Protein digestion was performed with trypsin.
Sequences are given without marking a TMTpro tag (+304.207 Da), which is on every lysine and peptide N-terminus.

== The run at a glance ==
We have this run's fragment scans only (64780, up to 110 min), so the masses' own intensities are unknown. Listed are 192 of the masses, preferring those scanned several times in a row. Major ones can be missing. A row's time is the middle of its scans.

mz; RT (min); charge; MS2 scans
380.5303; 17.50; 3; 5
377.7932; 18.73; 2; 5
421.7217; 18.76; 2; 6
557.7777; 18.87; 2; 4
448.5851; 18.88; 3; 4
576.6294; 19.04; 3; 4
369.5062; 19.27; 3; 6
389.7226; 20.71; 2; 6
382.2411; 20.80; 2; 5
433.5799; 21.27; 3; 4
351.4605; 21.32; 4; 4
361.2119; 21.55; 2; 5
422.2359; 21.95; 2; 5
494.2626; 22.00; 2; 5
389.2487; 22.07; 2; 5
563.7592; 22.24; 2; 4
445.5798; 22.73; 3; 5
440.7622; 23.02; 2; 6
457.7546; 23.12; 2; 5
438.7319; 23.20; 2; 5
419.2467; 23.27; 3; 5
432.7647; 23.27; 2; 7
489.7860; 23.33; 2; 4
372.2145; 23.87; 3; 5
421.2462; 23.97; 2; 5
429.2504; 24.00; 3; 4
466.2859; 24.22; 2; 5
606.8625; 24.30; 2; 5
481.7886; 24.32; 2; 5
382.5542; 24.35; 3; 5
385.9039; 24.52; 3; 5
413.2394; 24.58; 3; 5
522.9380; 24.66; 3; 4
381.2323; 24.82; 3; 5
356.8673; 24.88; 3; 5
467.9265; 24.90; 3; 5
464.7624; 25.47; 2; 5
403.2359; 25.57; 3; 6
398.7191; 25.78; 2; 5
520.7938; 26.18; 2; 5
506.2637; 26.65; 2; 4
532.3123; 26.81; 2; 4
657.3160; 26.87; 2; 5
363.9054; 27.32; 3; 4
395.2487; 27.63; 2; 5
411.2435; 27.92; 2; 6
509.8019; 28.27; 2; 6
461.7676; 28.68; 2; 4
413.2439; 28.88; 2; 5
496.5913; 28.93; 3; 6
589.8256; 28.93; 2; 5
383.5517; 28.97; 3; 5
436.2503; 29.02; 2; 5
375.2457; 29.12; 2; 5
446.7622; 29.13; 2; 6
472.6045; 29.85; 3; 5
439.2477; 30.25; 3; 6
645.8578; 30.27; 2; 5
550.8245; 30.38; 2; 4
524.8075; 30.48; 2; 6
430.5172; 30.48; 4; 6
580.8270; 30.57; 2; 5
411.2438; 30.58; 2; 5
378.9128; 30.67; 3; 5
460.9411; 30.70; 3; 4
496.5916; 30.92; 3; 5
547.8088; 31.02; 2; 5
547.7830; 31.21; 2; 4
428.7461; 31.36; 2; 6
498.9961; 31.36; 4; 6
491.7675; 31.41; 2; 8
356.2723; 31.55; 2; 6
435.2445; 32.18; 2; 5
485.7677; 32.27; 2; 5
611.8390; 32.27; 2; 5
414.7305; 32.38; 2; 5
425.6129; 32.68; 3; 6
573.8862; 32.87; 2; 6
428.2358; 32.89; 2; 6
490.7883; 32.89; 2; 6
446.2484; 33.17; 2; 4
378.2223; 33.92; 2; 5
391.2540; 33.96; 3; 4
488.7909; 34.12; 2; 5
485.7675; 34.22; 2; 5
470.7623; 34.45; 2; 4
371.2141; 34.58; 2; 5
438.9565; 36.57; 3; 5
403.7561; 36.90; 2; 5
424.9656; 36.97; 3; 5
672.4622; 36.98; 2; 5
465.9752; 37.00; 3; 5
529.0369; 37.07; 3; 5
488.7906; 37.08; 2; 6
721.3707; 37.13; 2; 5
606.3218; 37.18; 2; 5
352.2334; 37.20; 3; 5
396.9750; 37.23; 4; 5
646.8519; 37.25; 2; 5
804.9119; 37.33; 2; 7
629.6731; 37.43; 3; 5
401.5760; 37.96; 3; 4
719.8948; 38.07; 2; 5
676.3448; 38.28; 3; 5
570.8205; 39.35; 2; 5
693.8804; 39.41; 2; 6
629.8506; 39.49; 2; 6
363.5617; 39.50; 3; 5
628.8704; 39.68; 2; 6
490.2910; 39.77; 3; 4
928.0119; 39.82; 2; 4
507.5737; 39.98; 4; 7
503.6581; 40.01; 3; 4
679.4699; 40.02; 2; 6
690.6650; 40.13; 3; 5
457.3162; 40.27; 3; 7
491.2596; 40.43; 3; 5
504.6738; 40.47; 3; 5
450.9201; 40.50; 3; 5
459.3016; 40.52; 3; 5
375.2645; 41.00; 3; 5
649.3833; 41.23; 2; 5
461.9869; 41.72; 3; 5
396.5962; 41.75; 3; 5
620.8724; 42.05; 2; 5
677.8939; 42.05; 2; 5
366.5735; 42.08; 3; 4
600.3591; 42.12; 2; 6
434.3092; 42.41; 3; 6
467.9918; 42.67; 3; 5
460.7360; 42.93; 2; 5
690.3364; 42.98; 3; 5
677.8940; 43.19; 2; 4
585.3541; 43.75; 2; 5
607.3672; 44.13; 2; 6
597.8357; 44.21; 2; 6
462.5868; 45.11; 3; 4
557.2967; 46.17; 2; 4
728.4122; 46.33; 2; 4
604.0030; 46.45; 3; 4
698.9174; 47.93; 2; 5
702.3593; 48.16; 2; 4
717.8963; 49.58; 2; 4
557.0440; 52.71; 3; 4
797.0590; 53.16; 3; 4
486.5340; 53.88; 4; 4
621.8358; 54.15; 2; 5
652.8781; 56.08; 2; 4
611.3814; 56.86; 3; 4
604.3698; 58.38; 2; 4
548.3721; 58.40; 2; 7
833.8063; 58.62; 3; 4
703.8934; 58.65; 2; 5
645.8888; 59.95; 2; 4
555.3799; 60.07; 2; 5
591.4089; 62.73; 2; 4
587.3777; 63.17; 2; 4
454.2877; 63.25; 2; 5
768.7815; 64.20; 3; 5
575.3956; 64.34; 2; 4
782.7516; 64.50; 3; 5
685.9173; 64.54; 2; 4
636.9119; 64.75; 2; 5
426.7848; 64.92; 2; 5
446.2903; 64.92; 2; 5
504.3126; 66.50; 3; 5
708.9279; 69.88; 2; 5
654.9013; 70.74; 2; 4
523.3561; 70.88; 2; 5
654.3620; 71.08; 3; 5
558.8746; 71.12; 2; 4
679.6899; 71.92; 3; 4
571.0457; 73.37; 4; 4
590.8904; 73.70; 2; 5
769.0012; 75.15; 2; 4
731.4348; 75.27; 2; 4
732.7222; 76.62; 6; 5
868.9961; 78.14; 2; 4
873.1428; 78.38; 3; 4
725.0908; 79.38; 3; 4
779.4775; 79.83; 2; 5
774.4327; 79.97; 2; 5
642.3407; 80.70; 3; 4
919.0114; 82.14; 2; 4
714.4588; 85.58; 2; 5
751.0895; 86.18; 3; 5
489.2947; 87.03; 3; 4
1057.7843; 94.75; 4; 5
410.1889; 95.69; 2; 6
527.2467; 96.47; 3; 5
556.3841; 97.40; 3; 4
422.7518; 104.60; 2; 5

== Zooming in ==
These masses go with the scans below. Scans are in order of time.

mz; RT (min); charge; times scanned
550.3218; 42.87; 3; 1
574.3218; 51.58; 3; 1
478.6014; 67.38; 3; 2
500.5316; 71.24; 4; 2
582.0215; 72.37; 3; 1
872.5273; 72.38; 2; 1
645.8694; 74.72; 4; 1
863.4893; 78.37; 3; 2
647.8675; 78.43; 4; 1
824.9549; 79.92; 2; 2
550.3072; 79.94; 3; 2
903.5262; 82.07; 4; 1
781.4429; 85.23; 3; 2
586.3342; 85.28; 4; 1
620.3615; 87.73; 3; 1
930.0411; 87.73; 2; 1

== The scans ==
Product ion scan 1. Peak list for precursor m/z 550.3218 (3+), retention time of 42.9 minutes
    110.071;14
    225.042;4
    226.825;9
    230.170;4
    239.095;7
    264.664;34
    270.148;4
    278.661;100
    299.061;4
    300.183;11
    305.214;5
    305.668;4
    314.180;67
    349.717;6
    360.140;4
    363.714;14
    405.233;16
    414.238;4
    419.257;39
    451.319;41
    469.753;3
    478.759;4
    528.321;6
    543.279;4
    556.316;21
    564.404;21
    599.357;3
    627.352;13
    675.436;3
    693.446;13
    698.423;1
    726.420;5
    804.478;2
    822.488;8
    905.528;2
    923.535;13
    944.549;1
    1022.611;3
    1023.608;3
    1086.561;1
Peptide: NHAVTEEIK, very strong, 99%
Annotated peaks: {"278.661": "b2^2+", "314.180": "b3^2+", "451.319": "y1", "419.257": "b1", "564.404": "y2", "556.316": "b2", "405.233": "b5-H2O^2+", "110.071": "Imm-H", "363.714": "b4^2+", "923.535": "y5", "693.446": "y3", "627.352": "b3", "822.488": "y4", "528.321": "a2", "726.420": "b4", "305.214": "intact tag", "478.759": "b6^2+", "270.148": "b2-NH3^2+", "543.279": "b7^2+", "414.238": "b5^2+", "360.140": "internal TEE", "305.668": "b3-NH3^2+", "1023.608": "y6 isotope", "469.753": "b6-H2O^2+", "1022.611": "y6", "675.436": "y3-H2O", "599.357": "a3", "804.478": "y4-H2O", "905.528": "y5-H2O", "698.423": "a4"}

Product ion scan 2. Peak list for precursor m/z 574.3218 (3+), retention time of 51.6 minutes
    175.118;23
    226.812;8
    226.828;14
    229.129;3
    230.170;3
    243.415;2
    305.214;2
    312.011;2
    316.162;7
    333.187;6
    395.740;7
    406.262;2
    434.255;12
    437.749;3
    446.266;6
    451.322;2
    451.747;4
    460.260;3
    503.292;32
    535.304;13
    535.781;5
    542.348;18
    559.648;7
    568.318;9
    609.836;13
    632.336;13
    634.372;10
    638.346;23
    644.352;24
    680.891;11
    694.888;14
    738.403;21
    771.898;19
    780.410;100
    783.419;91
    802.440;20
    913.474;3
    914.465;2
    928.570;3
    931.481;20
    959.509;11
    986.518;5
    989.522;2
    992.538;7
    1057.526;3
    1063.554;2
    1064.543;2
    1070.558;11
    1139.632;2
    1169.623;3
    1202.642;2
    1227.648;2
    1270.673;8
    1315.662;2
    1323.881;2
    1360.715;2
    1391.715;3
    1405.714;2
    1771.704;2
Peptide: ETVREGLEGISAR, very strong, 99%
Annotated peaks: {"503.292": "y5", "644.352": "y12^2+", "175.118": "y1", "638.346": "b9^2+", "738.403": "b11^2+", "931.481": "y9", "802.440": "y8", "694.888": "b10^2+", "535.304": "b2", "609.836": "b8^2+", "632.336": "y6", "434.255": "b1", "1070.558": "y10-NH3", "959.509": "b6-NH3", "634.372": "b3", "568.318": "p-H2O^3+", "1270.673": "y12-NH3", "395.740": "b4^2+", "316.162": "y3-NH3", "333.187": "y3", "446.266": "y4", "535.781": "y10-NH3^2+", "451.747": "b5-NH3^2+", "913.474": "y9-H2O", "1169.623": "y11-NH3", "229.129": "y2-NH3", "460.260": "b5^2+", "305.214": "intact tag", "406.262": "a1"}

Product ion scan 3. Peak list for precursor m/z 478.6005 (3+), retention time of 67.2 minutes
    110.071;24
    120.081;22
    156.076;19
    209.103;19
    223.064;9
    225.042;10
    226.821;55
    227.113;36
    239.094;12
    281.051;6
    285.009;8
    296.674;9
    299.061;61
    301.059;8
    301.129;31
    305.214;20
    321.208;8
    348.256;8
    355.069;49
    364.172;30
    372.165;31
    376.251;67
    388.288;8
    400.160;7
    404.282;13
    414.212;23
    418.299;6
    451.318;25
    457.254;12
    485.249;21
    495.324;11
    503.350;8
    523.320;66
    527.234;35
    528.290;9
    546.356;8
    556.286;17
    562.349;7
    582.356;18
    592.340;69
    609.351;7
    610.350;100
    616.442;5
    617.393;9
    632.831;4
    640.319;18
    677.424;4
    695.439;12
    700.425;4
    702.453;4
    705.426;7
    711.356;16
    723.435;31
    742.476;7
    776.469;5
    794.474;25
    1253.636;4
Peptide: AFSLAIYHAH, very strong, 99%
Annotated peaks: {"610.350": "b3", "592.340": "b3-H2O", "376.251": "b1", "523.320": "b2", "227.113": "y2", "527.234": "y4", "723.435": "b4", "301.129": "internal YH", "372.165": "internal YHA", "364.172": "y3", "794.474": "b5", "110.071": "Imm-H", "414.212": "internal IYH", "120.081": "Imm-F", "485.249": "internal AIYH", "305.214": "intact tag", "209.103": "y2-H2O", "156.076": "y1", "640.319": "y5", "582.356": "a3", "711.356": "y6", "695.439": "a4", "495.324": "a2", "348.256": "a1", "705.426": "b4-H2O"}

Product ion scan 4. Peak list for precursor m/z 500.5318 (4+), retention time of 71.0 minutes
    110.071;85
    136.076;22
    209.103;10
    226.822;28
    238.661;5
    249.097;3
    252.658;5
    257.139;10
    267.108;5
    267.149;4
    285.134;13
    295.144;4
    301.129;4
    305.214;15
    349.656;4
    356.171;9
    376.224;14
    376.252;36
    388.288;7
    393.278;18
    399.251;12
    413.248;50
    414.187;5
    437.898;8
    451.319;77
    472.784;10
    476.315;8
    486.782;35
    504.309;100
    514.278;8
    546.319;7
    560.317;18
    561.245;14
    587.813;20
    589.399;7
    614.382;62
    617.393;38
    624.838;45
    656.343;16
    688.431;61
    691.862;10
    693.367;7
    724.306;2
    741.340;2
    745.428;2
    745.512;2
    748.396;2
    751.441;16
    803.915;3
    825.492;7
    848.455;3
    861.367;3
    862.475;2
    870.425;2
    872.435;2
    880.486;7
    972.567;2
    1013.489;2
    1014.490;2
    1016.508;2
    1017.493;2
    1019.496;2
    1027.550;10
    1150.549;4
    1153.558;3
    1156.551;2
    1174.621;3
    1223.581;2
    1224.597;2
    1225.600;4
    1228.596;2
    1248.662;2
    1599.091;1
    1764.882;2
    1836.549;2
Peptide: AQIAHFFEHYK, very strong, 99%
Annotated peaks: {"504.309": "b2", "110.071": "Imm-H", "451.319": "y1", "614.382": "y2", "688.431": "b4", "413.248": "b5^2+", "624.838": "b8^2+", "617.393": "b3", "376.252": "b1", "486.782": "b6^2+", "136.076": "Imm-Y", "587.813": "y6^2+", "560.317": "b7^2+", "751.441": "y3", "656.343": "y7^2+", "305.214": "intact tag", "376.224": "y3^2+", "561.245": "internal HFFE", "285.134": "internal HF", "691.862": "y8^2+", "209.103": "internal AH", "257.139": "internal HF-CO", "1027.550": "y5", "356.171": "internal AHF", "437.898": "y7^3+", "514.278": "y5^2+", "476.315": "a2", "589.399": "a3", "880.486": "y4", "825.492": "b5", "693.367": "b9^2+", "267.108": "internal EH", "267.149": "internal FF-CO", "295.144": "internal FF", "301.129": "internal HY", "249.097": "internal EH-H2O", "1174.621": "y6", "803.915": "y10-NH3^2+", "1248.662": "b8", "748.396": "y9^2+", "862.475": "y4-H2O"}

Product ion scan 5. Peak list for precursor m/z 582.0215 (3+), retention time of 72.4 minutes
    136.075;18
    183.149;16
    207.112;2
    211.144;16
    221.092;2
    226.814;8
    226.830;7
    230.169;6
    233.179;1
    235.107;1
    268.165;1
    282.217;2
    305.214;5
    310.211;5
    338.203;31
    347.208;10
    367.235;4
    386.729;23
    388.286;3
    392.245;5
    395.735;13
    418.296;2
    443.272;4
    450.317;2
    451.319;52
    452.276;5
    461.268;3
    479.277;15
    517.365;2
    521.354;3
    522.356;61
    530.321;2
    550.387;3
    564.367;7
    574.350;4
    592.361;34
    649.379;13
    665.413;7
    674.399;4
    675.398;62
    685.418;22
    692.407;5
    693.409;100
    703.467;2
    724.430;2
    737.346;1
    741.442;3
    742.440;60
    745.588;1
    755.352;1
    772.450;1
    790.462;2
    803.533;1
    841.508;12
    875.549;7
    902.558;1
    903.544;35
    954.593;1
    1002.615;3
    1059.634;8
Peptide: SSLTPLVGYAK, very strong, 99%
Annotated peaks: {"693.409": "b4", "675.398": "b4-H2O", "522.356": "y2", "742.440": "y4", "451.319": "y1", "903.544": "b6", "592.361": "b3", "685.418": "y3", "136.075": "Imm-Y", "183.149": "internal PL-CO", "211.144": "internal PL", "479.277": "b2", "841.508": "y5", "1059.634": "b8", "564.367": "a3", "665.413": "a4", "875.549": "a6", "392.245": "b1", "310.211": "internal PLV", "305.214": "intact tag", "574.350": "b3-H2O", "367.235": "internal PLVG", "1002.615": "b7", "461.268": "b2-H2O", "221.092": "internal GY", "207.112": "internal YA-CO", "790.462": "b5", "724.430": "y4-H2O", "235.107": "internal YA", "954.593": "y6", "772.450": "b5-H2O"}

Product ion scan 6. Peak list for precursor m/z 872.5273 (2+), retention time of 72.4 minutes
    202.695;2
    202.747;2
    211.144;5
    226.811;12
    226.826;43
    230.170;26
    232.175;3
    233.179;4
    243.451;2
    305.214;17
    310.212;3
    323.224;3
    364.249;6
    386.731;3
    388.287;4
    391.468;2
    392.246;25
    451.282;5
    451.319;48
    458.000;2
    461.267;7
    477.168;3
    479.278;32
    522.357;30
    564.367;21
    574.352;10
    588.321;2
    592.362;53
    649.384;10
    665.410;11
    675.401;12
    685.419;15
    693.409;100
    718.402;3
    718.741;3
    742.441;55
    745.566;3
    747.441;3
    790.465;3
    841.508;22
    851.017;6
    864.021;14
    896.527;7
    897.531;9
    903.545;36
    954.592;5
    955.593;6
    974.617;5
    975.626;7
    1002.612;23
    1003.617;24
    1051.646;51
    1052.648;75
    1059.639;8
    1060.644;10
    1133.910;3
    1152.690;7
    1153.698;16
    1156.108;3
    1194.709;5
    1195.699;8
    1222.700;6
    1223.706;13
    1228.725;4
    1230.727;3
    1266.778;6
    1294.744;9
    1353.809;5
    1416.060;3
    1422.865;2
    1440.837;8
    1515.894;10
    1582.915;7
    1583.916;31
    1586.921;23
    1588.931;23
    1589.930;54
The same neutral mass as scan 5, at another charge and at about the same time. Shared peaks include scan 5's b7, b8, y1, y2, y3, y4, y5 and y6.
Peptide: SSLTPLVGYAK, very strong, 99%
Annotated peaks: {"693.409": "b4", "742.441": "y4", "592.362": "b3", "1051.646": "y7", "451.319": "y1", "903.545": "b6", "479.278": "b2", "522.357": "y2", "392.246": "b1", "1003.617": "b7 isotope", "1002.612": "b7", "841.508": "y5", "564.367": "a3", "305.214": "intact tag", "685.419": "y3", "864.021": "p-NH3^2+", "675.401": "b4-H2O", "665.410": "a4", "574.352": "b3-H2O", "1060.644": "b8 isotope", "1059.639": "b8", "1152.690": "y8", "461.267": "b2-H2O", "1222.700": "b9", "364.249": "a1", "974.617": "a7", "1194.709": "a9", "211.144": "internal PL", "451.282": "a2", "954.592": "y6", "790.465": "b5", "310.212": "internal PLV"}

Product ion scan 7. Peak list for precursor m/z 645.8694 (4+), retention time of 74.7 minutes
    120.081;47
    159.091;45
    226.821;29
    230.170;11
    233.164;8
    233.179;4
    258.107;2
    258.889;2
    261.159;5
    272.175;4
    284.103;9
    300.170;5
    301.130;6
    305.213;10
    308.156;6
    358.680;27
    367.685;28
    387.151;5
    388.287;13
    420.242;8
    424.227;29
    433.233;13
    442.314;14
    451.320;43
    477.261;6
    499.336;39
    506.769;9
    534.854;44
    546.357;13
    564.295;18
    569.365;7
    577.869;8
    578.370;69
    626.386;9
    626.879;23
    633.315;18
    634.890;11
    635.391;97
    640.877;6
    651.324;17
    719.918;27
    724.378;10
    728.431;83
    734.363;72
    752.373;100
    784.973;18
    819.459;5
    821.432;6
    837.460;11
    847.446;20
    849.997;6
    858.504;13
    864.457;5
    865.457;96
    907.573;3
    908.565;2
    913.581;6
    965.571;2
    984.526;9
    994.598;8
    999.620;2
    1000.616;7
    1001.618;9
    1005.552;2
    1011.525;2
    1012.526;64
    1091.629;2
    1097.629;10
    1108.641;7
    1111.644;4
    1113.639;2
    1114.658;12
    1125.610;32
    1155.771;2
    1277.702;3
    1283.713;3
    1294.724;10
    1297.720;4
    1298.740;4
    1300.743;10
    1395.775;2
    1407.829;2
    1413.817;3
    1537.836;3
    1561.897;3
Peptide: DGSSTIFLWNSANKK, very strong, 99%
Annotated peaks: {"752.373": "b5", "635.391": "y6^2+", "865.457": "b6", "728.431": "y7^2+", "734.363": "b5-H2O", "578.370": "y5^2+", "1012.526": "b7", "120.081": "Imm-F", "159.091": "Imm-W", "534.854": "y4^2+", "451.320": "y1", "499.336": "y3^2+", "1125.610": "b8", "719.918": "y7-NH3^2+", "626.879": "y6-NH3^2+", "847.446": "b6-H2O", "784.973": "y8^2+", "564.295": "b3", "633.315": "b4-H2O", "651.324": "b4", "442.314": "y2^2+", "858.504": "y9^2+", "837.460": "a6", "305.213": "intact tag", "724.378": "a5", "984.526": "a7", "626.386": "y6-H2O^2+", "420.242": "b1", "233.164": "internal IF-CO", "569.365": "y5-H2O^2+", "301.130": "internal WN", "477.261": "b2", "849.997": "y9-NH3^2+", "261.159": "internal IF", "300.170": "internal LW", "272.175": "internal LW-CO", "965.571": "y11^2+"}

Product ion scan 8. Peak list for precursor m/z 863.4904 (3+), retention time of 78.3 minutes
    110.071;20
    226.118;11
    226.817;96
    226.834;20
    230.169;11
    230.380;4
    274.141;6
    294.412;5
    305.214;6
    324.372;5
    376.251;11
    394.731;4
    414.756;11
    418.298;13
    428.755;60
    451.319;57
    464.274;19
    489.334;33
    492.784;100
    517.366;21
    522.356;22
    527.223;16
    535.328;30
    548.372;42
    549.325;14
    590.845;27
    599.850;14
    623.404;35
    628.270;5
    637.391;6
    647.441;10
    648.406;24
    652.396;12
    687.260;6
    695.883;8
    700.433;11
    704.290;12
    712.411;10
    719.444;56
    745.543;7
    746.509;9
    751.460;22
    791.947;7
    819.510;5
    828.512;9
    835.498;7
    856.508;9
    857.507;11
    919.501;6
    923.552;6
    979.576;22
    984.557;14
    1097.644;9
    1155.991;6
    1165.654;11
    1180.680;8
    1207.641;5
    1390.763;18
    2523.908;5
Peptide: LVMAHAGITPQWDLQTAK, very strong, 99%
Annotated peaks: {"492.784": "b7^2+", "428.755": "b5^2+", "451.319": "y1", "719.444": "b4", "623.404": "y3", "590.845": "b9-H2O^2+", "648.406": "b3", "522.356": "y2", "979.576": "y6", "751.460": "y4", "517.366": "b2", "110.071": "Imm-H", "464.274": "b6^2+", "1390.763": "y9", "527.223": "internal PQWD", "984.557": "b7", "599.850": "b9^2+", "549.325": "b8^2+", "418.298": "b1", "226.118": "internal PQ", "1165.654": "y7", "712.411": "b11^2+", "856.508": "b5", "1097.644": "b8", "828.512": "a5", "1180.680": "b9-H2O", "695.883": "y9^2+", "919.501": "b14^2+", "305.214": "intact tag"}

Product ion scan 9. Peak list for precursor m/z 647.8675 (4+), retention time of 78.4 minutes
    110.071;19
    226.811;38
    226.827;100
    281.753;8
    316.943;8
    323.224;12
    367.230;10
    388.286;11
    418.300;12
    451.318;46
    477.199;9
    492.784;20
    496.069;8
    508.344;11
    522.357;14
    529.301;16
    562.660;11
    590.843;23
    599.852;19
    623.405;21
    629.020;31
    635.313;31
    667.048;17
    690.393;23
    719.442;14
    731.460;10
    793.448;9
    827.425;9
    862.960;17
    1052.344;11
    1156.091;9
The same neutral mass as scan 8, in a different charge state and at about the same time. Recurring here: scan 8's b1, b4, b7^2+, b9^2+, y1, y2 and y3.
Peptide: LVMAHAGITPQWDLQTAK, strong, 90%
Annotated peaks: {"451.318": "y1", "590.843": "b9-H2O^2+", "623.405": "y3", "492.784": "b7^2+", "599.852": "b9^2+", "110.071": "Imm-H", "862.960": "b13^2+", "522.357": "y2", "719.442": "b4", "418.300": "b1", "367.230": "y4-H2O^2+"}

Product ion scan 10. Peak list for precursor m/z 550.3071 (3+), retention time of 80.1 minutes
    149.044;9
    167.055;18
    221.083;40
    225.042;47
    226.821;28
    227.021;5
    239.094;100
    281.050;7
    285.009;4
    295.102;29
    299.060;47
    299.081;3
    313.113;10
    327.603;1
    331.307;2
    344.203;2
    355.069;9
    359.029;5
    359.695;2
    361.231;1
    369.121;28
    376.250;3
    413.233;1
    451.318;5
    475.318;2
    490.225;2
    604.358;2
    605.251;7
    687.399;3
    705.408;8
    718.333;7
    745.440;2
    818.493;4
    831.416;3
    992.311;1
Peptide: AVETLILDEADR, strong, 90%
Annotated peaks: {"705.408": "b4", "718.333": "y6", "605.251": "y5", "818.493": "b5", "831.416": "y7", "687.399": "b4-H2O", "376.250": "b1", "475.318": "b2", "604.358": "b3", "490.225": "y4"}

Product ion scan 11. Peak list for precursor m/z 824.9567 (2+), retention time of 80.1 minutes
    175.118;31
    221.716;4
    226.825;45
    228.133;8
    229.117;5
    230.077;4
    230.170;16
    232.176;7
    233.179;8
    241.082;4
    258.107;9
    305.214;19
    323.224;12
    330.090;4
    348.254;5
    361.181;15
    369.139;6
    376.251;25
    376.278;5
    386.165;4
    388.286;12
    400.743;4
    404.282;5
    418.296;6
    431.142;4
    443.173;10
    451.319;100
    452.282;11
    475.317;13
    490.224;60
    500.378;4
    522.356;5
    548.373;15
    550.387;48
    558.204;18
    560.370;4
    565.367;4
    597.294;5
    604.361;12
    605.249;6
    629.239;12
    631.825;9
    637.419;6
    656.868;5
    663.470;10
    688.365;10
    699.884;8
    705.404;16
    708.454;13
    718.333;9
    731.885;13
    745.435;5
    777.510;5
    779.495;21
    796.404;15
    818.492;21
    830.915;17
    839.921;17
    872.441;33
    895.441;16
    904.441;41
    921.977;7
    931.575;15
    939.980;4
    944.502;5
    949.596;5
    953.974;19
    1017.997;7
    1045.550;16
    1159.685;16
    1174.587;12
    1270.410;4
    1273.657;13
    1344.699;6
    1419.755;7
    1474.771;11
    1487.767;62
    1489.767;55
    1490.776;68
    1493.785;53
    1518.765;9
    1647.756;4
The same neutral mass as scan 10, at another charge and at about the same time. The peaks in common include scan 10's b1, b2, b3, b4, b5, y4, y5 and y6.
Peptide: AVETLILDEADR, very strong, 99%
Annotated peaks: {"490.224": "y4", "175.118": "y1", "376.251": "b1", "818.492": "b5", "305.214": "intact tag", "1159.685": "b8", "1045.550": "y9", "705.404": "b4", "361.181": "y3", "931.575": "b6", "475.317": "b2", "1273.657": "y11", "1174.587": "y10", "604.361": "b3", "718.333": "y6", "605.249": "y5", "348.254": "a1", "944.502": "y8", "431.142": "internal DEAD"}

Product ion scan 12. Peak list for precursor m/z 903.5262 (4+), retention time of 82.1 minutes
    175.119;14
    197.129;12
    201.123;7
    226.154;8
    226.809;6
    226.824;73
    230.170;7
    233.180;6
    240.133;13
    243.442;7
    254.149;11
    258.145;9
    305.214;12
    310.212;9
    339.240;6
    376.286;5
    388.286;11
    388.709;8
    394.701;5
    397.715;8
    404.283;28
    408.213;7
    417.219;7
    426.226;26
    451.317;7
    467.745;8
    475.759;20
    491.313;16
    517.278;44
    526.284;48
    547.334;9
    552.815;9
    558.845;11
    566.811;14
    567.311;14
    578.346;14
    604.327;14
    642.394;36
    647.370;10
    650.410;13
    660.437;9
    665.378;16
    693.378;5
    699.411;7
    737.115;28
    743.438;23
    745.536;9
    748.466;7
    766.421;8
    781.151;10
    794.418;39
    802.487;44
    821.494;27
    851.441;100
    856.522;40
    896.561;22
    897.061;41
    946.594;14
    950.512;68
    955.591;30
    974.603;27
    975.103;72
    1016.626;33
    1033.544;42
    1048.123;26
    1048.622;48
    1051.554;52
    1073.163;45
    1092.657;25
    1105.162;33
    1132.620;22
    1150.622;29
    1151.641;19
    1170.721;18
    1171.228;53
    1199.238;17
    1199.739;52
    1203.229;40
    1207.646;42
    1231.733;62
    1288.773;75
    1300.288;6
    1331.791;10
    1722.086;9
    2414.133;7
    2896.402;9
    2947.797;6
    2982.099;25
Peptide: VSSSEGVTVGPVLM(+15.99)GVAKPVHVLTPIASVR, very strong, 99%
Annotated peaks: {"851.441": "b6", "1288.773": "y12", "950.512": "b7", "1051.554": "b8", "1048.622": "y17^2+ isotope", "1207.646": "b10", "1033.544": "b8-H2O", "897.061": "y14^2+ isotope", "856.522": "y8", "794.418": "b5", "642.394": "y6", "955.591": "y9", "1150.622": "b9", "404.283": "b1", "974.603": "y16^2+", "1048.123": "y17^2+", "1092.657": "y10", "743.438": "y7", "896.561": "y14^2+", "1132.620": "b9-H2O", "491.313": "b2", "665.378": "b4", "578.346": "b3", "175.119": "y1", "240.133": "internal GVT-H2O", "305.214": "intact tag", "254.149": "internal VGP", "647.370": "b4-H2O", "310.212": "internal PVL", "660.437": "internal GVAK", "258.145": "internal GVT", "766.421": "a5", "417.219": "internal VLM(+15.99)G", "376.286": "a1"}

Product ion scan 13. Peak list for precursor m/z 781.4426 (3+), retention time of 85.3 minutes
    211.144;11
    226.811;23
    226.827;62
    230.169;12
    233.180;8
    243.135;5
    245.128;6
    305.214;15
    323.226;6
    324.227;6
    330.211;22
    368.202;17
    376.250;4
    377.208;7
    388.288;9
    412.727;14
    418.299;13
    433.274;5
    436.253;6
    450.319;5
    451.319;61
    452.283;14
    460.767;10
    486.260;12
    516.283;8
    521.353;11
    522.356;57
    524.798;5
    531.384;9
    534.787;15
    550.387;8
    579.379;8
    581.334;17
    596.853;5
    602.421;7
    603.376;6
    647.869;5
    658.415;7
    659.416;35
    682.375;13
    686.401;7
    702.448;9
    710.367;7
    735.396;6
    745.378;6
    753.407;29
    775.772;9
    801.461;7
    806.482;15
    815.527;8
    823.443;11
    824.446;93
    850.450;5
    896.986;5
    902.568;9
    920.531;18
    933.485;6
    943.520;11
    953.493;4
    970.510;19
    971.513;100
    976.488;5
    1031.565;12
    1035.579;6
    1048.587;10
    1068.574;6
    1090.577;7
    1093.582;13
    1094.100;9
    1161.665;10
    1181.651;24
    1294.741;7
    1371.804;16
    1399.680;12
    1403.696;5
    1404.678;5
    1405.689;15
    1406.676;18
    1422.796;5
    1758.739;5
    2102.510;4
Peptide: FETAAFPIIQNFHAK, very strong, 99%
Annotated peaks: {"971.513": "b6", "824.446": "b5", "451.319": "y1", "522.356": "y2", "659.416": "y3", "753.407": "b4", "1181.651": "b8", "330.211": "y3^2+", "920.531": "y5", "1371.804": "y9", "806.482": "y4", "305.214": "intact tag", "452.283": "b1", "682.375": "b3", "1031.565": "y6-NH3", "943.520": "a6", "211.144": "internal PI", "1048.587": "y6", "1161.665": "y7", "460.767": "y5^2+", "775.772": "p-NH3^3+", "516.283": "y6-NH3^2+", "686.401": "y9^2+", "1294.741": "b9", "324.227": "internal PII", "1068.574": "b7", "735.396": "b4-H2O", "245.128": "internal FP", "1422.796": "b10", "524.798": "y6^2+", "953.493": "b6-H2O"}

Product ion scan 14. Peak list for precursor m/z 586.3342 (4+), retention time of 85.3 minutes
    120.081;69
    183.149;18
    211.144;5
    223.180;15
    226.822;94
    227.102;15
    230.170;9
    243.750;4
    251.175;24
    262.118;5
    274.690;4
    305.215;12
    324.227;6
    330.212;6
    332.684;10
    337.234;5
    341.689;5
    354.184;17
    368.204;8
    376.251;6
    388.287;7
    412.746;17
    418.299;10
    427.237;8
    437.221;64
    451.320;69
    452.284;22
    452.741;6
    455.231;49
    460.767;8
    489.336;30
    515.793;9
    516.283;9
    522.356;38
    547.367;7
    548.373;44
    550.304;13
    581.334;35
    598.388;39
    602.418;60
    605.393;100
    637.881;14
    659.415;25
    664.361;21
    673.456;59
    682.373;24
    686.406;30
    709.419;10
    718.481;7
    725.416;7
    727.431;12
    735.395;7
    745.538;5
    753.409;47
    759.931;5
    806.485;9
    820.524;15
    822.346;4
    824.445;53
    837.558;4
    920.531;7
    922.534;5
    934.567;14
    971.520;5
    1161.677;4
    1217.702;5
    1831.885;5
The same neutral mass as scan 13, in a different charge state and at about the same time. The peaks in common include scan 13's y2, y3, y3^2+, y4, y5, y5^2+, y7 and y9^2+.
Peptide: FETAAFPIIQNFHAK, very strong, 99%
Annotated peaks: {"451.320": "y1", "120.081": "Imm-F", "824.445": "b5", "753.409": "b4", "522.356": "y2", "686.406": "y9^2+", "659.415": "y3", "682.373": "b3", "452.284": "b1", "664.361": "b3-H2O", "637.881": "y8^2+", "305.215": "intact tag", "806.485": "y4", "516.283": "y6-NH3^2+", "460.767": "y5^2+", "920.531": "y5", "725.416": "a4", "735.395": "b4-H2O", "330.212": "y3^2+", "324.227": "internal PII", "971.520": "b6", "1161.677": "y7"}
Probably co-isolated: ALIAFNPEFK/3 at m/z 586.69, with b2 489.336, y2 598.388, b3 602.418, b4 673.456, y3 727.431, b5 820.524, b6 934.567

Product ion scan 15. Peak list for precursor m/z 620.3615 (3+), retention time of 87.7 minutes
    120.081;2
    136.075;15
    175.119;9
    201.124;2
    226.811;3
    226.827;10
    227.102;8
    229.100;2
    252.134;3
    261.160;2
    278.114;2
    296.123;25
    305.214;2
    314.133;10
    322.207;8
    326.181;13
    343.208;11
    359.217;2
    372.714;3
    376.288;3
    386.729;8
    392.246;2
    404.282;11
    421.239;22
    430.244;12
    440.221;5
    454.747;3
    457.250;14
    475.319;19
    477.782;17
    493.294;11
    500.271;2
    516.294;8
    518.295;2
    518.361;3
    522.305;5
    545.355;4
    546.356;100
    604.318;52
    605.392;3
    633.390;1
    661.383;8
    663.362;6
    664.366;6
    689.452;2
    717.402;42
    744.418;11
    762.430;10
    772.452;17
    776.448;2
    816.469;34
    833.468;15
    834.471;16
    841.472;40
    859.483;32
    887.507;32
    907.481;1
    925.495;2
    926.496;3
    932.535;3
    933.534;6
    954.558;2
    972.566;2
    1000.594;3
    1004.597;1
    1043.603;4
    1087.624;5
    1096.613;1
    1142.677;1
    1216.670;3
Peptide: VAAPESLAVLFNPAR, very strong, 99%
Annotated peaks: {"546.356": "b3", "604.318": "y5", "717.402": "y6", "841.472": "b6-H2O", "816.469": "y7", "887.507": "y8", "859.483": "b6", "296.123": "internal PES-H2O", "475.319": "b2", "772.452": "b5", "457.250": "y4", "326.181": "y3-NH3", "343.208": "y3", "404.282": "b1", "314.133": "internal PES", "175.119": "y1", "227.102": "internal PE", "1087.624": "y10", "440.221": "y4-NH3", "1043.603": "b8", "1000.594": "y9", "518.361": "a3", "376.288": "a1", "1216.670": "y11", "120.081": "Imm-F", "201.124": "internal SL", "972.566": "b7", "261.160": "internal LF", "305.214": "intact tag", "954.558": "b7-H2O", "1142.677": "b9"}

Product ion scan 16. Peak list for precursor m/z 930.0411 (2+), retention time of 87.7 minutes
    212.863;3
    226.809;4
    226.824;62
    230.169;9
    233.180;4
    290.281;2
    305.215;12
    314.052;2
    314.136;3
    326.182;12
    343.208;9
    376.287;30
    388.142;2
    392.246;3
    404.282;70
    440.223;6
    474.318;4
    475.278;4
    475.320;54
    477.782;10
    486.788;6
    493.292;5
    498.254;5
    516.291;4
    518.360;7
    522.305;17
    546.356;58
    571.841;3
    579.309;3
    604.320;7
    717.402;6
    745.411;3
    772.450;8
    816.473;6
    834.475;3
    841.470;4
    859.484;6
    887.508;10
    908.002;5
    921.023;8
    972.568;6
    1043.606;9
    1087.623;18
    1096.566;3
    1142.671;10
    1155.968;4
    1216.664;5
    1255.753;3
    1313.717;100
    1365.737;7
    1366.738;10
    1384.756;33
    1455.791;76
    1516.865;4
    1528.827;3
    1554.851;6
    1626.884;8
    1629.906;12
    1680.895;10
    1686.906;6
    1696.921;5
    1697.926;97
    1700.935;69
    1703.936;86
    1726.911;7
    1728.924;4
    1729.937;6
Same neutral mass as scan 15, in a different charge state and at about the same time. Recurring here: scan 15's b9, y3, y5, y6, y7, y8, y10 and y11.
Peptide: VAAPESLAVLFNPAR, very strong, 99%
Annotated peaks: {"1313.717": "y12", "1455.791": "y14", "404.282": "b1", "546.356": "b3", "475.320": "b2", "1384.756": "y13", "376.287": "a1", "1087.623": "y10", "326.182": "y3-NH3", "305.215": "intact tag", "1366.738": "y13-H2O", "887.508": "y8", "1142.671": "b9", "343.208": "y3", "1043.606": "b8", "772.450": "b5", "921.023": "p-H2O^2+", "604.320": "y5", "518.360": "a3", "717.402": "y6", "816.473": "y7", "440.223": "y4-NH3", "859.484": "b6", "972.568": "b7", "1216.664": "y11", "498.254": "internal PESLA", "1516.865": "b12", "841.470": "b6-H2O", "1255.753": "b10", "314.136": "internal PES"}

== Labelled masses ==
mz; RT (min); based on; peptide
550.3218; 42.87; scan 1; NHAVTEEIK
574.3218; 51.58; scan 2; ETVREGLEGISAR
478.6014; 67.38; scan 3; AFSLAIYHAH
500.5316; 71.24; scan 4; AQIAHFFEHYK
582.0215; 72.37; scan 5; SSLTPLVGYAK
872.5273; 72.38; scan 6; SSLTPLVGYAK
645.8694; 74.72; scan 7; DGSSTIFLWNSANKK
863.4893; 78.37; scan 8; LVMAHAGITPQWDLQTAK
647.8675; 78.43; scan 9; LVMAHAGITPQWDLQTAK
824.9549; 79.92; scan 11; AVETLILDEADR
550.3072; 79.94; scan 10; AVETLILDEADR
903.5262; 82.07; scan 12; VSSSEGVTVGPVLM(+15.99)GVAKPVHVLTPIASVR
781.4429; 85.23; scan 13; FETAAFPIIQNFHAK
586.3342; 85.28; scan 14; FETAAFPIIQNFHAK
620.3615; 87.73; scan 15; VAAPESLAVLFNPAR
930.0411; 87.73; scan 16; VAAPESLAVLFNPAR